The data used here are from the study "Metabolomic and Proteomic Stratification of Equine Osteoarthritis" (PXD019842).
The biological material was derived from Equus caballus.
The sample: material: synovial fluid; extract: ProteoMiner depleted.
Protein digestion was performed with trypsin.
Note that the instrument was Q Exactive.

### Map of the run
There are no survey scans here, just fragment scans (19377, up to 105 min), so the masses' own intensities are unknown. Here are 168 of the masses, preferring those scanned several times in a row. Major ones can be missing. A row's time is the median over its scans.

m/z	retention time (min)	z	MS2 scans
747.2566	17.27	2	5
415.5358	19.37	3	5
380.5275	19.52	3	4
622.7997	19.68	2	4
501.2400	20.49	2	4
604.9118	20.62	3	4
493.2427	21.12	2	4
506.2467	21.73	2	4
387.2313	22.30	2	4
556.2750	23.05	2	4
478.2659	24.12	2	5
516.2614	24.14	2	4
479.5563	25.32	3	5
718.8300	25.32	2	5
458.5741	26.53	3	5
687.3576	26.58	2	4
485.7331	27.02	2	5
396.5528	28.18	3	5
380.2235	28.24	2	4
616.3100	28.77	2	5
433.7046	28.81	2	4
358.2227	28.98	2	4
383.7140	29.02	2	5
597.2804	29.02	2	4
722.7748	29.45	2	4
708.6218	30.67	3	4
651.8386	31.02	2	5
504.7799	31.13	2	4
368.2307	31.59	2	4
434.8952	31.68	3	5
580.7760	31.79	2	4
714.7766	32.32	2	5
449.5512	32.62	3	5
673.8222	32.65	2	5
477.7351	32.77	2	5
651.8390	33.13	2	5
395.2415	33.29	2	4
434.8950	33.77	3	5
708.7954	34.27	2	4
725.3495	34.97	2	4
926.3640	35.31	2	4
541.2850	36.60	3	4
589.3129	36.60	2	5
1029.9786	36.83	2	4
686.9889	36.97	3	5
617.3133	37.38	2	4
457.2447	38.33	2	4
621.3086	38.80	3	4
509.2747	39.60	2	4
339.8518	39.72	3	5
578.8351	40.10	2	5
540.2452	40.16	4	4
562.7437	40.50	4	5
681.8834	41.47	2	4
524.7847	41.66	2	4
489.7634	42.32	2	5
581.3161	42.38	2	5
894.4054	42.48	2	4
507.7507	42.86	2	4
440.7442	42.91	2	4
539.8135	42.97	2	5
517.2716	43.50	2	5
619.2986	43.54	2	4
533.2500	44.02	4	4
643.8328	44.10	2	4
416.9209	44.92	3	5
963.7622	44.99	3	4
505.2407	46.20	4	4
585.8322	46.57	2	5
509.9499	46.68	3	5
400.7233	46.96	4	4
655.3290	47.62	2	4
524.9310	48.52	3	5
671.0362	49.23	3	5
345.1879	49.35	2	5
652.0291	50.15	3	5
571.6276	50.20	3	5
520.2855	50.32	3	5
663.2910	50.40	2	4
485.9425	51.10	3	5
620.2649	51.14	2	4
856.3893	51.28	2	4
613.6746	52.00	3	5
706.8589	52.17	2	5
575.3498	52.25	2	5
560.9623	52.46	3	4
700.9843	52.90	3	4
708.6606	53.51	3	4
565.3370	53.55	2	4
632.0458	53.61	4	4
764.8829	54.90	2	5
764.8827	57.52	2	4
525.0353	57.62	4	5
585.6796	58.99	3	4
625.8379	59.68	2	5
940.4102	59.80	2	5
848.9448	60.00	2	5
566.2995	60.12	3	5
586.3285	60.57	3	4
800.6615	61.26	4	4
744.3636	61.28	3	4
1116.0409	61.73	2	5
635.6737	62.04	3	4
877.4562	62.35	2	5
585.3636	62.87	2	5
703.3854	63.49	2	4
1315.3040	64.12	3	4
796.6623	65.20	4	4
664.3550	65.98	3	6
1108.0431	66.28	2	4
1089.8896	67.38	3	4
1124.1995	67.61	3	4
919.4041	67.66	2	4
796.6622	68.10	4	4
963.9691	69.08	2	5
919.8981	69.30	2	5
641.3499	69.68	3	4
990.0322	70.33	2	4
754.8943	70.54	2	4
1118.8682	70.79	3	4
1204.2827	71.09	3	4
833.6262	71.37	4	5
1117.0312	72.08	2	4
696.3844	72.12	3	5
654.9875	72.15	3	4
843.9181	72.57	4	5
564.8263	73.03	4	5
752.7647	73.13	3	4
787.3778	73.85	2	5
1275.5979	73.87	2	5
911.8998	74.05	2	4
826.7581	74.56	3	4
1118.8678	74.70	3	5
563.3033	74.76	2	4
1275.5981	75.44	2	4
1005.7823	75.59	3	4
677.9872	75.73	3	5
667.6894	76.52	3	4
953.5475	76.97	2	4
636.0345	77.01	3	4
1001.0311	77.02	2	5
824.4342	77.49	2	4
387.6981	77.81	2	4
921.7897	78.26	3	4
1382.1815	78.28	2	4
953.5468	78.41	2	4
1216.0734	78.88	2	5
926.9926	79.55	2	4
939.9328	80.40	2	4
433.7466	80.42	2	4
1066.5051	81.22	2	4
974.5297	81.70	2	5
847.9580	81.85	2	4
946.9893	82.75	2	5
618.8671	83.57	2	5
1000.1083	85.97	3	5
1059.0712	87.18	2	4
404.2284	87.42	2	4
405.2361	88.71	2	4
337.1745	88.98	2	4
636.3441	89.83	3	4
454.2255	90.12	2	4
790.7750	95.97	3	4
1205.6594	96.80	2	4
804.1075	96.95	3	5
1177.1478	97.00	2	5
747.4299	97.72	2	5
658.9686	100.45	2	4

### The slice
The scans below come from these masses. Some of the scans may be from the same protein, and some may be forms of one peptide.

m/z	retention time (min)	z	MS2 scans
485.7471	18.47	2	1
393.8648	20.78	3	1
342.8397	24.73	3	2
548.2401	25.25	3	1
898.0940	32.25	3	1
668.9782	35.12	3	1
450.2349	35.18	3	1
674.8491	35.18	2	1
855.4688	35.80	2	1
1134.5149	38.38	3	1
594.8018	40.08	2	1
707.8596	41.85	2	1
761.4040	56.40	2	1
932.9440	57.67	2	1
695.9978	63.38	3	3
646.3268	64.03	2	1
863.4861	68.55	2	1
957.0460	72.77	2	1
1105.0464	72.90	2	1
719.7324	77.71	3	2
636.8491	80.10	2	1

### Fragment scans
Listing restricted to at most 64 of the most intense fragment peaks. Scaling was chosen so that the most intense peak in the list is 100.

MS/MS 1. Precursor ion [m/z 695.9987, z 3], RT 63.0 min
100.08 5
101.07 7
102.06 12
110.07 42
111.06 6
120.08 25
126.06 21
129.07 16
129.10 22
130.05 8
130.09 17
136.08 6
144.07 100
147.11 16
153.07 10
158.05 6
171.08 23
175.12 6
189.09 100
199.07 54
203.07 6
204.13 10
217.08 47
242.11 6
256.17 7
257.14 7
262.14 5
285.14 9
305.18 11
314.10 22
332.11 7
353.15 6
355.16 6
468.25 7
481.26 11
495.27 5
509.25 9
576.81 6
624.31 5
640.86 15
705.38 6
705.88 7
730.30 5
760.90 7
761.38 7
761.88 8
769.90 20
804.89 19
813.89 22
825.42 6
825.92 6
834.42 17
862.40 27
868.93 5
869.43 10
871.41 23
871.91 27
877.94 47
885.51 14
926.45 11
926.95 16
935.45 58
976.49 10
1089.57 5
Top candidate: DTDSEEEIREAFRVFDK
Conf.: 0.99
Fragment annotation: 147.11 is y1+ | 262.14 is y2+ | 640.86 is y10++ | 705.38 is y11++ | 769.90 is y12++ | 834.42 is y13++ | 877.94 is y14++ | 935.45 is y15++ | 217.08 is b2+ | 332.11 is b3+ | 129.10 is y1-H2O+ | 130.09 is y1-NH3+ | 760.90 is y12-H2O++ | 825.42 is y13-H2O++ | 868.93 is y14-H2O++ | 869.43 is y14-NH3++ | 926.45 is y15-H2O++ | 926.95 is y15-NH3++ | 199.07 is b2-H2O+ | 314.10 is b3-H2O+ | 189.09 is a2+ | 203.07 is internal DS | 102.06 is immonium E | 120.08 is immonium F | 825.92 is y13-H2O++ M+1

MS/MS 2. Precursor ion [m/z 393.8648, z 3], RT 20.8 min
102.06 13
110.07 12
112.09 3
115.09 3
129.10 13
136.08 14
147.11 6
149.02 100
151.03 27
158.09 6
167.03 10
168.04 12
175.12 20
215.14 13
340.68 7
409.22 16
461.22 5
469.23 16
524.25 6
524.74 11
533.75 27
Top candidate: LEQERDYAR
Conf.: 0.99
Fragment annotation: 175.12 is y1+ | 409.22 is y3+ | 524.25 is y4+ | 340.68 is y5++ | 469.23 is y7++ | 533.75 is y8++ | 158.09 is y1-NH3+ | 524.74 is y8-H2O++ | 215.14 is a2+ | 102.06 is immonium E | 112.09 is immonium R-NH3 | 136.08 is immonium Y

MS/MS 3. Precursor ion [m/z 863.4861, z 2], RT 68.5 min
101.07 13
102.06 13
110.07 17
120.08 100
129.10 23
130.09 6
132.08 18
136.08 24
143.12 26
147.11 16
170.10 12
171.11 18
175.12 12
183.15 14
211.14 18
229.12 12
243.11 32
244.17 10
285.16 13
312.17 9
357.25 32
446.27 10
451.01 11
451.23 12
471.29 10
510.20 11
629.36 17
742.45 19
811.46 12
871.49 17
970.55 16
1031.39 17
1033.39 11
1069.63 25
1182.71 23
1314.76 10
Top candidate: GLNQMIVVELGTNPLK
Conf.: 0.99
Fragment annotation: 147.11 is y1+ | 357.25 is y3+ | 471.29 is y4+ | 629.36 is y6+ | 742.45 is y7+ | 871.49 is y8+ | 970.55 is y9+ | 1069.63 is y10+ | 1182.71 is y11+ | 171.11 is b2+ | 285.16 is b3+ | 129.10 is y1-H2O+ | 130.09 is y1-NH3+ | 143.12 is a2+ | 101.07 is immonium Q | 102.06 is immonium E

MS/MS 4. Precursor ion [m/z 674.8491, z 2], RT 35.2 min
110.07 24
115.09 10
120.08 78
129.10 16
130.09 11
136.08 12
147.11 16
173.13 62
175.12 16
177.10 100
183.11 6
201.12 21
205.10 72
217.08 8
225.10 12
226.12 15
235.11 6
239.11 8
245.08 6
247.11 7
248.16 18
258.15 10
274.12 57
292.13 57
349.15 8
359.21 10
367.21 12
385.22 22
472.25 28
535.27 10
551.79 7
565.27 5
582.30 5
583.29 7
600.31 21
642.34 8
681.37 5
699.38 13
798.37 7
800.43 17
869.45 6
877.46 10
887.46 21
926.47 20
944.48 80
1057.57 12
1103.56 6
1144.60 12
Top candidate: GFSLGSTVQSHTK
Conf.: 0.99
Fragment annotation: 147.11 is y1+ | 248.16 is y2+ | 385.22 is y3+ | 472.25 is y4+ | 600.31 is y5+ | 699.38 is y6+ | 800.43 is y7+ | 887.46 is y8+ | 944.48 is y9+ | 1057.57 is y10+ | 1144.60 is y11+ | 205.10 is b2+ | 292.13 is b3+ | 129.10 is y1-H2O+ | 130.09 is y1-NH3+ | 367.21 is y3-H2O+ | 582.30 is y5-H2O+ | 583.29 is y5-NH3+ | 681.37 is y6-H2O+ | 869.45 is y8-H2O+ | 926.47 is y9-H2O+ | 274.12 is b3-H2O+ | 177.10 is a2+ | 173.13 is internal SL-CO | 183.11 is internal SL-H2O | 201.12 is internal SL | 225.10 is internal SH | 235.11 is internal FS | 239.11 is internal HT | 258.15 is internal SLG | 110.07 is immonium H | 120.08 is immonium F

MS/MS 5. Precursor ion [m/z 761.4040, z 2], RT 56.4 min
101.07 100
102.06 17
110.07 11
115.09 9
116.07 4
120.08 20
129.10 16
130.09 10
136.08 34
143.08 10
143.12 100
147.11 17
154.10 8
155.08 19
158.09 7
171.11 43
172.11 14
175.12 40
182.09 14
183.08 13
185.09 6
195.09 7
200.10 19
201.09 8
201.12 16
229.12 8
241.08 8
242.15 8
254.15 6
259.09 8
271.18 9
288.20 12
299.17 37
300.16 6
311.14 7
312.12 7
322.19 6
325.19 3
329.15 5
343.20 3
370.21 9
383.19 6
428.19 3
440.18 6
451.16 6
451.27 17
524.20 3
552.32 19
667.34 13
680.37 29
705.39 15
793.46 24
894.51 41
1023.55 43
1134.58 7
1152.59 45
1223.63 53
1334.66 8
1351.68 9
Top candidate: GIQAEETLQTYLR
Conf.: 0.99
Fragment annotation: 175.12 is y1+ | 288.20 is y2+ | 451.27 is y3+ | 552.32 is y4+ | 680.37 is y5+ | 793.46 is y6+ | 894.51 is y7+ | 1023.55 is y8+ | 1152.59 is y9+ | 1223.63 is y10+ | 1351.68 is y11+ | 171.11 is b2+ | 299.17 is b3+ | 370.21 is b4+ | 158.09 is y1-NH3+ | 1134.58 is y9-H2O+ | 1334.66 is y11-NH3+ | 667.34 is y11-H2O++ | 143.12 is a2+ | 271.18 is a3+ | 172.11 is internal QA-CO | 183.08 is internal AE-H2O | 200.10 is internal QA | 201.09 is internal AE | 241.08 is internal EE-H2O | 242.15 is internal IQ | 259.09 is internal EE | 311.14 is internal QAE-H2O | 325.19 is internal TLQ-H2O | 329.15 is internal QAE | 343.20 is internal TLQ | 101.07 is immonium Q | 102.06 is immonium E | 136.08 is immonium Y

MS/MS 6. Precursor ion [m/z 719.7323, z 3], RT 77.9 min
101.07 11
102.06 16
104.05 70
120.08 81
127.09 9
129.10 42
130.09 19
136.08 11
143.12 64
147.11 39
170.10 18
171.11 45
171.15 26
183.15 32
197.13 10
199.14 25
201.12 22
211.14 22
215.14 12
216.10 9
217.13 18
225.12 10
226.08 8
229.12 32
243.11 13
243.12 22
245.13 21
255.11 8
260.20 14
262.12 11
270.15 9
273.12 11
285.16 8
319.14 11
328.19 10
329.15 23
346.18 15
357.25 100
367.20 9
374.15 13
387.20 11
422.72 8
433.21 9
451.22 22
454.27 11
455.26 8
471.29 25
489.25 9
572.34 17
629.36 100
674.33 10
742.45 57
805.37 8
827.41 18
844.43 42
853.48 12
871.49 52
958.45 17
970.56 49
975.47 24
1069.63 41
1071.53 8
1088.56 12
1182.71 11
Relative to scan 3, this peptide measures about 431.22 Da heavier. Recurring here: that scan's y3+, y4+, y6+, y7+, y8+, y9+, y10+ and y11+.
Top candidate: AVFNGLNQMIVVELGTNPLK
Conf.: 0.99
Fragment annotation: 147.11 is y1+ | 260.20 is y2+ | 357.25 is y3+ | 471.29 is y4+ | 572.34 is y5+ | 629.36 is y6+ | 742.45 is y7+ | 871.49 is y8+ | 970.56 is y9+ | 1069.63 is y10+ | 1182.71 is y11+ | 171.11 is b2+ | 489.25 is b5+ | 844.43 is b8+ | 975.47 is b9+ | 1088.56 is b10+ | 129.10 is y1-H2O+ | 130.09 is y1-NH3+ | 454.27 is y4-NH3+ | 853.48 is y8-H2O+ | 827.41 is b8-NH3+ | 958.45 is b9-NH3+ | 1071.53 is b10-NH3+ | 143.12 is a2+ | 171.15 is internal VV-CO | 183.15 is internal PL-CO | 199.14 is internal VV | 201.12 is internal VE-CO | 211.14 is internal PL | 216.10 is internal TN | 229.12 is internal VE | 243.11 is internal NQ | 255.11 is internal GTN-H2O | 262.12 is internal FN | 273.12 is internal GTN | 285.16 is internal NGL | 319.14 is internal FNG | 328.19 is internal VVE | 374.15 is internal NQM | 101.07 is immonium Q | 102.06 is immonium E | 104.05 is immonium M | 120.08 is immonium F

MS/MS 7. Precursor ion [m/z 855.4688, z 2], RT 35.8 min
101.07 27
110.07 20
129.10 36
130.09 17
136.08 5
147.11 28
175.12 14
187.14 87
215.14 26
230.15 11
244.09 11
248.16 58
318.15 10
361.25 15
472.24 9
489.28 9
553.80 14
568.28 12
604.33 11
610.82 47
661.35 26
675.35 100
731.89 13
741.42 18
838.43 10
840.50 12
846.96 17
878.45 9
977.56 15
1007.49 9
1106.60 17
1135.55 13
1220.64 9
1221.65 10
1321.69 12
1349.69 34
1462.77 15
Top candidate: TLQELRVHENEITK
Conf.: 0.99
Fragment annotation: 147.11 is y1+ | 248.16 is y2+ | 361.25 is y3+ | 604.33 is y5+ | 215.14 is b2+ | 472.24 is b4+ | 741.42 is b6+ | 840.50 is b7+ | 977.56 is b8+ | 489.28 is b8++ | 1106.60 is b9+ | 553.80 is b9++ | 1220.64 is b10+ | 610.82 is b10++ | 1349.69 is b11+ | 675.35 is b11++ | 1462.77 is b12+ | 731.89 is b12++ | 129.10 is y1-H2O+ | 130.09 is y1-NH3+ | 230.15 is y2-H2O+ | 187.14 is a2+ | 1321.69 is a11+ | 244.09 is internal EN | 101.07 is immonium Q | 110.07 is immonium H | 1221.65 is b10+ M+1

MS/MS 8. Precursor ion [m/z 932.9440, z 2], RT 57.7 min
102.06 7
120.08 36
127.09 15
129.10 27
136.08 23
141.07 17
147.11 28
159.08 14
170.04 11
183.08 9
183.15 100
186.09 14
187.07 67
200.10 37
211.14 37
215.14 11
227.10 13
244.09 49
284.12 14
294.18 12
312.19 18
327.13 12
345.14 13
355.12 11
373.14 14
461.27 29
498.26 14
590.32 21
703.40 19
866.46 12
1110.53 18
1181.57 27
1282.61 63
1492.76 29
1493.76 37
Top candidate: ADGEPITADEYLENSLK
Conf.: 0.99
Fragment annotation: 147.11 is y1+ | 461.27 is y4+ | 590.32 is y5+ | 703.40 is y6+ | 866.46 is y7+ | 498.26 is y8++ | 1110.53 is y9+ | 1181.57 is y10+ | 1282.61 is y11+ | 1492.76 is y13+ | 187.07 is b2+ | 244.09 is b3+ | 373.14 is b4+ | 129.10 is y1-H2O+ | 355.12 is b4-H2O+ | 159.08 is a2+ | 345.14 is a4+ | 183.15 is internal PI-CO | 211.14 is internal PI | 215.14 is internal IT | 227.10 is internal EP | 284.12 is internal GEP | 294.18 is internal PIT-H2O | 312.19 is internal PIT | 102.06 is immonium E | 136.08 is immonium Y | 1493.76 is y13+ M+1

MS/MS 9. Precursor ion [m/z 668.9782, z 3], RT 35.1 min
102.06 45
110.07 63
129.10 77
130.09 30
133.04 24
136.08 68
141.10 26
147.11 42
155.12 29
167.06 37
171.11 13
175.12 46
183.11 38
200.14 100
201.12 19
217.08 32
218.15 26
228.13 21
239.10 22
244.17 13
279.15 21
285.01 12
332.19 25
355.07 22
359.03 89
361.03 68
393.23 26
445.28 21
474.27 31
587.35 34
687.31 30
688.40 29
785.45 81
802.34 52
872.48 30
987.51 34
Top candidate: DERGSAADSEDSPTIEAVR
Conf.: 0.99
Fragment annotation: 175.12 is y1+ | 474.27 is y4+ | 587.35 is y5+ | 688.40 is y6+ | 785.45 is y7+ | 393.23 is y7++ | 872.48 is y8+ | 987.51 is y9+ | 687.31 is b7+ | 802.34 is b8+ | 217.08 is a2+ | 102.06 is immonium E

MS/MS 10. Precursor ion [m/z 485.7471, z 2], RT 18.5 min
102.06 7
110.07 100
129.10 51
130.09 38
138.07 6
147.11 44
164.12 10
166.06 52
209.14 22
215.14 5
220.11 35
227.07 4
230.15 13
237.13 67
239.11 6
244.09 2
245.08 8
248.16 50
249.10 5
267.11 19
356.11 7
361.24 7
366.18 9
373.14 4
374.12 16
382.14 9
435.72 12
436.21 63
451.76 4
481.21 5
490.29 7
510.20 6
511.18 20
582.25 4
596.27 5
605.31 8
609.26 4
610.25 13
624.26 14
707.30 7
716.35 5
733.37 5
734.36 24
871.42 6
Relative to scan 7, the neutral mass is about 739.44 Da lighter. The peaks in common include that scan's y1+, y2+ and y3+. Shifted by that mass: scan 7's b10+ to 481.21 (b4+ here), b11+ to 610.25 (b5+ here).
Top candidate: VHEN[Deamidated]EITK
Conf.: 0.99
Fragment annotation: 147.11 is y1+ | 248.16 is y2+ | 361.24 is y3+ | 490.29 is y4+ | 605.31 is y5+ | 734.36 is y6+ | 871.42 is y7+ | 436.21 is y7++ | 237.13 is b2+ | 366.18 is b3+ | 481.21 is b4+ | 610.25 is b5+ | 129.10 is y1-H2O+ | 130.09 is y1-NH3+ | 230.15 is y2-H2O+ | 716.35 is y6-H2O+ | 209.14 is a2+ | 582.25 is a5+ | 215.14 is internal IT | 227.07 is internal EN[Deamidated]-H2O | 239.11 is internal HE-CO | 245.08 is internal EN[Deamidated] | 249.10 is internal HE-H2O | 267.11 is internal HE | 356.11 is internal EN[Deamidated]E-H2O | 374.12 is internal EN[Deamidated]E | 382.14 is internal HEN[Deamidated] | 511.18 is internal HEN[Deamidated]E | 102.06 is immonium E | 110.07 is immonium H

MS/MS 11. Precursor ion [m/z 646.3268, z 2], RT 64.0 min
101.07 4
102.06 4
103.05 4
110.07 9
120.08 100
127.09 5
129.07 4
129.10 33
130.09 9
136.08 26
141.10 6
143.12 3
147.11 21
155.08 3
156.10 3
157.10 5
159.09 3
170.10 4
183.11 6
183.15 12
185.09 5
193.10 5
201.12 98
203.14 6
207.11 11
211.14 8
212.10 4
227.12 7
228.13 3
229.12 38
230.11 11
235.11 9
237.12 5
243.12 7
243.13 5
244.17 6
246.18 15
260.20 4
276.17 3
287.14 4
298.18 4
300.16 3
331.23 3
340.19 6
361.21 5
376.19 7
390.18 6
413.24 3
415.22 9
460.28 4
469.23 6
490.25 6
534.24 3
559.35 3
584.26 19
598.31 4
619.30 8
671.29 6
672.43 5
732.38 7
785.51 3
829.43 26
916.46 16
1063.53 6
Top candidate: DLFSPLEEDVK
Conf.: 0.99
Fragment annotation: 147.11 is y1+ | 246.18 is y2+ | 361.21 is y3+ | 490.25 is y4+ | 619.30 is y5+ | 732.38 is y6+ | 829.43 is y7+ | 415.22 is y7++ | 916.46 is y8+ | 1063.53 is y9+ | 229.12 is b2+ | 376.19 is b3+ | 129.10 is y1-H2O+ | 130.09 is y1-NH3+ | 201.12 is a2+ | 157.10 is internal SP-CO | 183.15 is internal PL-CO | 185.09 is internal SP | 207.11 is internal FS-CO | 211.14 is internal PL | 235.11 is internal FS | 243.13 is internal LE | 298.18 is internal SPL | 340.19 is internal PLE | 469.23 is internal PLEE | 584.26 is internal PLEED | 102.06 is immonium E | 120.08 is immonium F
Further peaks fit a co-eluting peptide: GATYNIIVEALK (2+), giving 129.07 is b2+ | 230.11 is b3+ | 260.20 is y2+ | 331.23 is y3+ | 460.28 is y4+ | 559.35 is y5+ | 672.43 is y6+ | 785.51 is y7+

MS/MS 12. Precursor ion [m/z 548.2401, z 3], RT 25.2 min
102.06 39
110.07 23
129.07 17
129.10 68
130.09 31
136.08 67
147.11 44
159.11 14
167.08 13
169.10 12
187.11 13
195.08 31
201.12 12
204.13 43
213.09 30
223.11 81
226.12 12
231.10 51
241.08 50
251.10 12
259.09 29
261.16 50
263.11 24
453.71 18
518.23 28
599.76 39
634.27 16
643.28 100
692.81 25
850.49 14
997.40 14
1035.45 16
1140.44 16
Top candidate: EEVSYEERAC[Carbamidomethyl]EGGK
Conf.: 0.99
Fragment annotation: 147.11 is y1+ | 204.13 is y2+ | 261.16 is y3+ | 453.71 is y8++ | 1035.45 is y9+ | 518.23 is y9++ | 599.76 is y10++ | 643.28 is y11++ | 692.81 is y12++ | 259.09 is b2+ | 129.10 is y1-H2O+ | 130.09 is y1-NH3+ | 187.11 is y2-NH3+ | 634.27 is y11-H2O++ | 241.08 is b2-H2O+ | 102.06 is a1+ | 231.10 is a2+ | 223.11 is internal SY-CO | 251.10 is internal SY | 136.08 is immonium Y

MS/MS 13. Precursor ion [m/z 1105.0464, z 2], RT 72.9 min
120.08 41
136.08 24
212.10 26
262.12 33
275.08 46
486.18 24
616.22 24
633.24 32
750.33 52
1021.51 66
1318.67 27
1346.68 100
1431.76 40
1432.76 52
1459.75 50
Top candidate: FNVFREVEPVELPNC[Carbamidomethyl]NFV
Conf.: 0.60
Also possible: something else - 0.40
Fragment annotation: 750.33 is y6+ | 262.12 is b2+ | 1021.51 is b8+ | 1346.68 is b11+ | 1459.75 is b12+ | 1431.76 is a12+ | 212.10 is internal PN | 275.08 is internal NC[Carbamidomethyl] | 486.18 is internal PNC[Carbamidomethyl]N | 633.24 is internal PNC[Carbamidomethyl]NF | 120.08 is immonium F | 1432.76 is a12+ M+1

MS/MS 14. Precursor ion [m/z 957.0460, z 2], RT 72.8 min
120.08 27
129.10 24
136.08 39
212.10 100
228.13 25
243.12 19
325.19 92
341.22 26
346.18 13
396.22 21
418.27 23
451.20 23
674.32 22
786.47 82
Top candidate: PNLAYDIVQLPTGLTGIK
Conf.: 0.90
Fragment annotation: 418.27 is y4+ | 786.47 is y8+ | 212.10 is b2+ | 325.19 is b3+ | 396.22 is b4+ | 674.32 is b6+ | 129.10 is y1-H2O+ | 228.13 is internal NL | 341.22 is internal IVQ | 136.08 is immonium Y

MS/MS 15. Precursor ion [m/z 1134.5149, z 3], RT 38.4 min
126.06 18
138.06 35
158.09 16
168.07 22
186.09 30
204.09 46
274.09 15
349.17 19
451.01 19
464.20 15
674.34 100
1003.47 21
Top candidate: NAEQNGPVDGQGDNPGPHAAEQGTDTAVPLDSDK
Conf.: 0.60
Also possible: something else - 0.40
Fragment annotation: 349.17 is y3+ | 464.20 is y4+ | 674.34 is y6+ | 1003.47 is y20++ | 186.09 is b2+ | 158.09 is a2+

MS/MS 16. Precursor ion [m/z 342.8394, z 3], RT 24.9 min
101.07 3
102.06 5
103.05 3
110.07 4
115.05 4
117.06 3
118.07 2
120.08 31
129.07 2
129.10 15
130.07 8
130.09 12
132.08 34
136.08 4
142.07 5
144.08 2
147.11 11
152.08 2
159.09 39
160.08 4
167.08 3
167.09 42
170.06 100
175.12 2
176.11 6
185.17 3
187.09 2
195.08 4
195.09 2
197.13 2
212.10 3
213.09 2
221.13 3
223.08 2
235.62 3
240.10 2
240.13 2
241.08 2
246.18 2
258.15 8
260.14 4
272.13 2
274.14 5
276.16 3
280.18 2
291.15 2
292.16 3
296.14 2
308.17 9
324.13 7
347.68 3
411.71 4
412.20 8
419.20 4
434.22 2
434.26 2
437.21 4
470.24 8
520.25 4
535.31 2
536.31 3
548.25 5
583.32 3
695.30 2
Top candidate: unassigned

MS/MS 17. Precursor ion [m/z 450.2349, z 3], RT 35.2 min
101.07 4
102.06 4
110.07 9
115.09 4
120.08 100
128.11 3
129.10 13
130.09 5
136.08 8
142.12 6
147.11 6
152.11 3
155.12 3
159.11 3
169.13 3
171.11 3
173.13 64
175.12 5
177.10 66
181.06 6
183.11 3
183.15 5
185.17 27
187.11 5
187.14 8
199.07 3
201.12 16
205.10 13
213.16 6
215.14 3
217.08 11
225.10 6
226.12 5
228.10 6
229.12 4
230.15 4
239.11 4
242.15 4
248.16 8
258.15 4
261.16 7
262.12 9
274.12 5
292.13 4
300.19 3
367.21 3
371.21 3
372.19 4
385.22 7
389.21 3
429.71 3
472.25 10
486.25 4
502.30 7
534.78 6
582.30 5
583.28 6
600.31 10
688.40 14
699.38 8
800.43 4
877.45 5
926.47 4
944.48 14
The same neutral mass as scan 4, at another charge and at about the same time. The peaks in common include that scan's y1+, y2+, y3+, y4+, y5+, y6+, y7+ and y9+.
Top candidate: GFSLGSTVQSHTK
Conf.: 0.99
Fragment annotation: 147.11 is y1+ | 248.16 is y2+ | 385.22 is y3+ | 472.25 is y4+ | 600.31 is y5+ | 699.38 is y6+ | 800.43 is y7+ | 944.48 is y9+ | 205.10 is b2+ | 292.13 is b3+ | 129.10 is y1-H2O+ | 130.09 is y1-NH3+ | 230.15 is y2-H2O+ | 367.21 is y3-H2O+ | 582.30 is y5-H2O+ | 583.28 is y5-NH3+ | 926.47 is y9-H2O+ | 274.12 is b3-H2O+ | 177.10 is a2+ | 171.11 is internal LG | 173.13 is internal SL-CO | 183.11 is internal SL-H2O | 201.12 is internal SL | 225.10 is internal SH | 239.11 is internal HT | 258.15 is internal SLG | 101.07 is immonium Q | 110.07 is immonium H | 120.08 is immonium F

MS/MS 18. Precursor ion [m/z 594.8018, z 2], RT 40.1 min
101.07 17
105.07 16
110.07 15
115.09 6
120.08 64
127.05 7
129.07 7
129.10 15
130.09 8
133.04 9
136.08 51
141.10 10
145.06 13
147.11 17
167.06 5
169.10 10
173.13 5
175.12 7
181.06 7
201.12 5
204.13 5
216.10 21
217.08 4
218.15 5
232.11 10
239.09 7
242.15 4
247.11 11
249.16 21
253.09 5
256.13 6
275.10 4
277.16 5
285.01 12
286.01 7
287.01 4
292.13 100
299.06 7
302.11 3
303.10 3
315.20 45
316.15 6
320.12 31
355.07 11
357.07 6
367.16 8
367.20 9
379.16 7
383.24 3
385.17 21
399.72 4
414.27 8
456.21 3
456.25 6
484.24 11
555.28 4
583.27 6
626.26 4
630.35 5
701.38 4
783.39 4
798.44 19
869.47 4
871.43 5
Top candidate: [Carbamidomethyl]-DFAPASEVPAK
Conf.: 0.40
Also possible: D[Carbamidomethyl]FAPASEVPAK - 0.25; something else - 0.35
Fragment annotation for the leading candidate: 147.11 is y1+ | 218.15 is y2+ | 315.20 is y3+ | 414.27 is y4+ | 630.35 is y6+ | 701.38 is y7+ | 798.44 is y8+ | 399.72 is y8++ | 869.47 is y9+ | 320.12 is b2+ | 129.10 is y1-H2O+ | 130.09 is y1-NH3+ | 201.12 is y2-NH3+ | 302.11 is b2-H2O+ | 145.06 is a1+ | 292.13 is a2+ | 141.10 is internal AP-CO | 169.10 is internal AP | 217.08 is internal SE | 256.13 is internal PAS | 316.15 is internal SEV | 385.17 is internal PASE | 484.24 is internal PASEV | 120.08 is immonium F

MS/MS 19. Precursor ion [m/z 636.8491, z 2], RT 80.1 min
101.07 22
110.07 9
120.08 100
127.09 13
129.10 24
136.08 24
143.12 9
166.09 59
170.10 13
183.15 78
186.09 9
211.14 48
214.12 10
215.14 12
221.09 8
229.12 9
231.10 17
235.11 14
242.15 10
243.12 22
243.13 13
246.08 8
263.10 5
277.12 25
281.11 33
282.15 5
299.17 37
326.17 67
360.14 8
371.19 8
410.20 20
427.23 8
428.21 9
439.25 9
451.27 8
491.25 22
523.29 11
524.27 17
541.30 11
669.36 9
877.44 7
Top candidate: LEQGIQLPLDF
Conf.: 0.99
Fragment annotation: 166.09 is y1+ | 281.11 is y2+ | 491.25 is y4+ | 243.13 is b2+ | 371.19 is b3+ | 428.21 is b4+ | 541.30 is b5+ | 669.36 is b6+ | 263.10 is y2-H2O+ | 410.20 is b4-H2O+ | 523.29 is b5-H2O+ | 524.27 is b5-NH3+ | 215.14 is a2+ | 299.17 is internal QGI | 326.17 is internal PLD | 427.23 is internal QGIQ | 439.25 is internal LPLD | 101.07 is immonium Q | 120.08 is immonium F

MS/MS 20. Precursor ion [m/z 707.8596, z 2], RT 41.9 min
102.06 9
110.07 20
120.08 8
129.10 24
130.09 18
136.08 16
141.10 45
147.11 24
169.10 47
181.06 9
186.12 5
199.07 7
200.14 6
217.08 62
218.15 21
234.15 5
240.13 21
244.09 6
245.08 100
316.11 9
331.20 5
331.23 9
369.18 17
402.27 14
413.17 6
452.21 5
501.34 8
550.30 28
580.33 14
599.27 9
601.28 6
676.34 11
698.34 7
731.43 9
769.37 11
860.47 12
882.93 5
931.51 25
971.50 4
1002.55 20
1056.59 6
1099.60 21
Top candidate: DEAPAAETEVALAK
Conf.: 0.99
Fragment annotation: 147.11 is y1+ | 218.15 is y2+ | 331.23 is y3+ | 402.27 is y4+ | 501.34 is y5+ | 731.43 is y7+ | 860.47 is y8+ | 931.51 is y9+ | 1002.55 is y10+ | 1099.60 is y11+ | 550.30 is y11++ | 245.08 is b2+ | 316.11 is b3+ | 413.17 is b4+ | 129.10 is y1-H2O+ | 130.09 is y1-NH3+ | 200.14 is y2-H2O+ | 217.08 is a2+ | 141.10 is internal AP-CO | 169.10 is internal AP | 240.13 is internal APA | 369.18 is internal EAPA | 599.27 is internal PAAETE | 102.06 is immonium E

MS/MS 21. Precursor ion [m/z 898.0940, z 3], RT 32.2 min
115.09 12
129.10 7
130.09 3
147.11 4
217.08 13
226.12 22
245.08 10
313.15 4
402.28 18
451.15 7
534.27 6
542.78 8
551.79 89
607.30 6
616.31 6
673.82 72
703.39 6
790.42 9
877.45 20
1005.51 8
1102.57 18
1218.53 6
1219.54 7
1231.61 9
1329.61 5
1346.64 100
Top candidate: HSYFEKPKVDDEPM[Oxidation]DVDKGPGSAK
Conf.: 0.55
Also possible: something else - 0.45
Fragment annotation: 147.11 is y1+ | 1231.61 is b10+ | 616.31 is b10++ | 1346.64 is b11+ | 673.82 is b11++ | 129.10 is y1-H2O+ | 130.09 is y1-NH3+ | 607.30 is b10-H2O++ | 1329.61 is b11-NH3+ | 217.08 is internal DE-CO | 245.08 is internal DE | 313.15 is internal PGSA

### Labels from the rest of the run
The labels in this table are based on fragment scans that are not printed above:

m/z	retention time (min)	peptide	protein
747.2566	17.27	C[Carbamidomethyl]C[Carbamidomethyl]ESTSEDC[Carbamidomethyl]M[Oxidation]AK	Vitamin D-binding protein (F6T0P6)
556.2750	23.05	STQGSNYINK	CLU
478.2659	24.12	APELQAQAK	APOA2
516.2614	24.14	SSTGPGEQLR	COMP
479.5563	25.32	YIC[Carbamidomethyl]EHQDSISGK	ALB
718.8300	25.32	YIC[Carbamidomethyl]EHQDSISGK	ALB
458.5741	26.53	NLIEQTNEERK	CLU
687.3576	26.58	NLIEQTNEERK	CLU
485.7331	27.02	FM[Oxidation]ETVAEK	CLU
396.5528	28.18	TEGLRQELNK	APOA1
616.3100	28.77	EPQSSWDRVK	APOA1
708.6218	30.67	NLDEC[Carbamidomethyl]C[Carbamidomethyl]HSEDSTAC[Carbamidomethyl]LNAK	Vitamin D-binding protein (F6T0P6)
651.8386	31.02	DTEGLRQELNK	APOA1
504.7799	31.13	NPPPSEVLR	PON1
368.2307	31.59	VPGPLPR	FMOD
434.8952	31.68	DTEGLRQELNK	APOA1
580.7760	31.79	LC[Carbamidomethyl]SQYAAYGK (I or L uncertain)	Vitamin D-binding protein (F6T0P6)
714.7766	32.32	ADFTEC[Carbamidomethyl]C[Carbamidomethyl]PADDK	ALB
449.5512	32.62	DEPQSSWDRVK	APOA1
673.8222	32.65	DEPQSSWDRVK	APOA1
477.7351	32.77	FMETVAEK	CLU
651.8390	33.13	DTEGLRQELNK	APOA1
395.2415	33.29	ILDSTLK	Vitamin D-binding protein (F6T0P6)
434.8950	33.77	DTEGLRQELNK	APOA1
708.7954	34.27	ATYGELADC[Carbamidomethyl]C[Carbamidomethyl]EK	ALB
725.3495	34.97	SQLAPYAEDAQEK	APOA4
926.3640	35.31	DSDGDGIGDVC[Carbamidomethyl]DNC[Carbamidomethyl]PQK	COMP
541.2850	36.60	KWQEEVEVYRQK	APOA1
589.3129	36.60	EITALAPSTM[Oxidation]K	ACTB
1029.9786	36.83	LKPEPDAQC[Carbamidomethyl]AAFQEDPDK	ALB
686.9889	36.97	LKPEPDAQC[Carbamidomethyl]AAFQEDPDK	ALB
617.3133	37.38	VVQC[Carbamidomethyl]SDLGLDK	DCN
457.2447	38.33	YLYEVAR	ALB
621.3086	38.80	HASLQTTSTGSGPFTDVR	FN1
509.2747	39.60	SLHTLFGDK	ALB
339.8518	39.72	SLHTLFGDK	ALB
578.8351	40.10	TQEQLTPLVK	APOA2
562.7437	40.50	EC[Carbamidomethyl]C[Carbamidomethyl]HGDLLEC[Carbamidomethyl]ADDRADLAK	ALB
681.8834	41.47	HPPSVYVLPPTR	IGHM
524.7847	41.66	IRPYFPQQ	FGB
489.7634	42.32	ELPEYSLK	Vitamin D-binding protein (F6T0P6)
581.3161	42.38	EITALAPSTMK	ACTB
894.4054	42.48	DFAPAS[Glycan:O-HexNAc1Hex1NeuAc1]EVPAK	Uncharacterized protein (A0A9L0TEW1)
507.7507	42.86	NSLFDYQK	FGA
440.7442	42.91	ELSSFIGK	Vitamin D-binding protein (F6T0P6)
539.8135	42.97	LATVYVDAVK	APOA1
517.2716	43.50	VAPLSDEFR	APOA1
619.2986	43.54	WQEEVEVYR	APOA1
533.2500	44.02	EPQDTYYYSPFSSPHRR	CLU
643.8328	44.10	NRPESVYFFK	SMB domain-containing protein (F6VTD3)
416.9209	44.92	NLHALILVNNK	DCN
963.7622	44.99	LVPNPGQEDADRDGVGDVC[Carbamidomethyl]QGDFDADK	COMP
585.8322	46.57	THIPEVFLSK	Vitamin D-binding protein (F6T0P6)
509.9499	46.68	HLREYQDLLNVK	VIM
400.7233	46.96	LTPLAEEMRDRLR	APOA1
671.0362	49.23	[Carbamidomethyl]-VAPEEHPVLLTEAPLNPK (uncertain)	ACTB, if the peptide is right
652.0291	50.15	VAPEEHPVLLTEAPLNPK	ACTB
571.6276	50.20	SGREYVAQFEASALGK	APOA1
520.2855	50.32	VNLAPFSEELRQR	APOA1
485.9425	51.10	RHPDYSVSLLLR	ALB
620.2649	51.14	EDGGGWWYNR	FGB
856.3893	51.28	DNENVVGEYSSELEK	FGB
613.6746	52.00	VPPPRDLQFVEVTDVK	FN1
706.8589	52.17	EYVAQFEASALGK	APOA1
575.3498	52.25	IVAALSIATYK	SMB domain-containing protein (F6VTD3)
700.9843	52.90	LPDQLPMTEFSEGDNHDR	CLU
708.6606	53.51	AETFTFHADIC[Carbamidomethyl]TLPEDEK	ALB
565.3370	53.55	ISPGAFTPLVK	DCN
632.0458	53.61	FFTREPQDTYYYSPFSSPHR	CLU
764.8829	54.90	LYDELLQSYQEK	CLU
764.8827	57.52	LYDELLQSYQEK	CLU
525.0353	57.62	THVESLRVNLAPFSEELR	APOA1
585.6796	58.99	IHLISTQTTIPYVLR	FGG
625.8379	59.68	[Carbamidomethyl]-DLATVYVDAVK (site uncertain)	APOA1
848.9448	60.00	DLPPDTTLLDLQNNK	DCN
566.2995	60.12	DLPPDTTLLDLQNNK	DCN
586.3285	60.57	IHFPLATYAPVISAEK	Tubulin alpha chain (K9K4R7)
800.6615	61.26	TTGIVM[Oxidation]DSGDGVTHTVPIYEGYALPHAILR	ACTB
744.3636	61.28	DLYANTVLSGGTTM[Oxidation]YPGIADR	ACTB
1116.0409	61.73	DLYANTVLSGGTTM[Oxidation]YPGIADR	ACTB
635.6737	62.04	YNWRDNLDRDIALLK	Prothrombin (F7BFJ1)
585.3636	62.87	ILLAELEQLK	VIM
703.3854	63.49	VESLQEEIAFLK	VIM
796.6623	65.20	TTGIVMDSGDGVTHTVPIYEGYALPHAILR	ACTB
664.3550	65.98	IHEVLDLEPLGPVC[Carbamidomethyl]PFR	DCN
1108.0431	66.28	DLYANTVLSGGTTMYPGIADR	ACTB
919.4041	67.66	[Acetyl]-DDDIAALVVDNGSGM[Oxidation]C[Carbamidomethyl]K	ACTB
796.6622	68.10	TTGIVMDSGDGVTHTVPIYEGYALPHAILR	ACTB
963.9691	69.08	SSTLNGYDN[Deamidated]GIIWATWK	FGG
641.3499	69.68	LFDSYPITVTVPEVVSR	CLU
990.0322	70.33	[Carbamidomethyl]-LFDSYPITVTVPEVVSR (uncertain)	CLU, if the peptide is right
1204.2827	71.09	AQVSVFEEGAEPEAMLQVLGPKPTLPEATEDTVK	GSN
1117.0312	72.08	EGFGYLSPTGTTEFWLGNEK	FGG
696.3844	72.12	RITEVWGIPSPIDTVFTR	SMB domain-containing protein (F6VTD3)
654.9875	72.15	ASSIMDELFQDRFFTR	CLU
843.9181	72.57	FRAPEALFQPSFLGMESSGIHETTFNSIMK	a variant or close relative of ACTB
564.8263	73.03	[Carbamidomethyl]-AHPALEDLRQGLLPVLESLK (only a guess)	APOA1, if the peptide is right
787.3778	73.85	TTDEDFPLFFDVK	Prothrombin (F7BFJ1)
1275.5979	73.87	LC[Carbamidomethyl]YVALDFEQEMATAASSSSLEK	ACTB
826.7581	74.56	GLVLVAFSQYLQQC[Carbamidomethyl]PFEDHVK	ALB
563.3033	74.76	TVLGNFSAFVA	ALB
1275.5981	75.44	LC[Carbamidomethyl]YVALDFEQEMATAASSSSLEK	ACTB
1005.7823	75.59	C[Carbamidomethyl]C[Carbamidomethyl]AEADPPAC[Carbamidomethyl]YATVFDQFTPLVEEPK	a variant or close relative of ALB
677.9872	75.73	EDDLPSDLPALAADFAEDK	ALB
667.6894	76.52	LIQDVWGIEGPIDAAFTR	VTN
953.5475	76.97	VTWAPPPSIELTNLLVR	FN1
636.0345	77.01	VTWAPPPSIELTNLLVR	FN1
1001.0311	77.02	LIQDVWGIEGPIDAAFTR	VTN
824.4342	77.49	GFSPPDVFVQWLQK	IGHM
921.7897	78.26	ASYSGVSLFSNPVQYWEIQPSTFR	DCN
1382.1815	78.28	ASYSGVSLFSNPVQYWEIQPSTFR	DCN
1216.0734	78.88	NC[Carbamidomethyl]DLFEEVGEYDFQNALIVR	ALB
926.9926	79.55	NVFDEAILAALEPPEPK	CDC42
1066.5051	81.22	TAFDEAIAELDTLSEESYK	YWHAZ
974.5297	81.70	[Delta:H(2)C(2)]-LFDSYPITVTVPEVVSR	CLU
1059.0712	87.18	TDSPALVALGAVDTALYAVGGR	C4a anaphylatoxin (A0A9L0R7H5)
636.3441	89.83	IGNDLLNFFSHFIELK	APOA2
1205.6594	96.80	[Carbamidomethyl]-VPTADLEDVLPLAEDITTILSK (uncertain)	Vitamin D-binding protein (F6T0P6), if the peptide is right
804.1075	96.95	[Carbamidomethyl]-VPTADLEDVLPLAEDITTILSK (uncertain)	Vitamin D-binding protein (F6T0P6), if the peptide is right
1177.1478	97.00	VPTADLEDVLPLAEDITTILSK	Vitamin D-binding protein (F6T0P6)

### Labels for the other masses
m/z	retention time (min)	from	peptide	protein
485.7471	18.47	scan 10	VHEN[Deamidated]EITK	DCN
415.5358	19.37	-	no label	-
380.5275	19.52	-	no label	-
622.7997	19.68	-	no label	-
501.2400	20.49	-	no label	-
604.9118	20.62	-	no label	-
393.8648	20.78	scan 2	LEQERDYAR	STK10
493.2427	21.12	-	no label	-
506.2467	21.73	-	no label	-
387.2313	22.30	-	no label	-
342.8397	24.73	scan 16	no label	-
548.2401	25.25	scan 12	EEVSYEERAC[Carbamidomethyl]EGGK	HEBP1
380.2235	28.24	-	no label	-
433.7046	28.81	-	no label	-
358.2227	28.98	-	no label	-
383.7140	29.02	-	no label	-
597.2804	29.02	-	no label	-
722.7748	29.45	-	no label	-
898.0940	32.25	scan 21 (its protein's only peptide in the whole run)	HSYFEKPKVDDEPM[Oxidation]DVDKGPGSAK (uncertain)	IK cytokine (A0A9L0RT95), if the peptide is right (rests on one peptide)
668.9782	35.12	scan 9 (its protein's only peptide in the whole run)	DERGSAADSEDSPTIEAVR	ALAD (rests on one peptide)
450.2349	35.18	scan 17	GFSLGSTVQSHTK	Guanylate binding protein 1 (A0A5F5PZ45)
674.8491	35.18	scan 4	GFSLGSTVQSHTK	Guanylate binding protein 1 (A0A5F5PZ45)
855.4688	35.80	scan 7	TLQELRVHENEITK	DCN
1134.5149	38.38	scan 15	NAEQNGPVDGQGDNPGPHAAEQGTDTAVPLDSDK (uncertain)	HSPA4, if the peptide is right
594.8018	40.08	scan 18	[Carbamidomethyl]-DFAPASEVPAK (only a guess)	Uncharacterized protein (A0A9L0TEW1), if the peptide is right
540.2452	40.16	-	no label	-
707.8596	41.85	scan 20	DEAPAAETEVALAK	MAP4
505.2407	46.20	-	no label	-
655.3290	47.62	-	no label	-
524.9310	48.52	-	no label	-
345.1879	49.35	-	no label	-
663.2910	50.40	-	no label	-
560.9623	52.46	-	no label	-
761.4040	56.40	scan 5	GIQAEETLQTYLR	Guanylate binding protein 1 (A0A5F5PZ45)
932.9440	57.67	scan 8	ADGEPITADEYLENSLK	Guanylate binding protein 1 (A0A5F5PZ45)
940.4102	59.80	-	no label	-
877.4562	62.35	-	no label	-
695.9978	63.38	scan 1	DTDSEEEIREAFRVFDK	CALM1
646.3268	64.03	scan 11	DLFSPLEEDVK	Guanylate binding protein 1 (A0A5F5PZ45)
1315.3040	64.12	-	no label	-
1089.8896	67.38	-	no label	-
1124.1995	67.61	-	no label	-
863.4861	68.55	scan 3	GLNQMIVVELGTNPLK	DCN
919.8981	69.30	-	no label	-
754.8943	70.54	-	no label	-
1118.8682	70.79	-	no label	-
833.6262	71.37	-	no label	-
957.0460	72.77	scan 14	PNLAYDIVQLPTGLTGIK	HSPA4
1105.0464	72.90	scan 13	FNVFREVEPVELPNC[Carbamidomethyl]NFV (uncertain)	PON1, if the peptide is right
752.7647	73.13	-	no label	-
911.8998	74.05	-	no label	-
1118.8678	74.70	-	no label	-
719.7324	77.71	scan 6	AVFNGLNQMIVVELGTNPLK	DCN
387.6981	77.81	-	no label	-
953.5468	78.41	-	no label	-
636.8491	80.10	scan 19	LEQGIQLPLDF	a variant or close relative of BPIFA2
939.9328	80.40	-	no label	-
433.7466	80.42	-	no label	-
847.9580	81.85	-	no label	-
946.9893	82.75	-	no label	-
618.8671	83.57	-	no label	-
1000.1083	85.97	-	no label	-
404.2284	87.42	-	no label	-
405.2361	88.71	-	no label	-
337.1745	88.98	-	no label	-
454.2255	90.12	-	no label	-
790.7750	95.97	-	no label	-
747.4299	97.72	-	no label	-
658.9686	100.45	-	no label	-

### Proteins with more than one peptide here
- Scans 3, 6, 7 and 10: 4 peptides of Decorin (DCN, O46542). These scans cover residues 152-165 and 169-188 of its 360 residues.
- Scans 4, 5, 8, 11 and 17: 4 peptides of Guanylate binding protein 1 (LOC100052081, A0A5F5PZ45). These scans cover residues 95-107, 220-236, 442-452 and 483-495 of its 622 residues.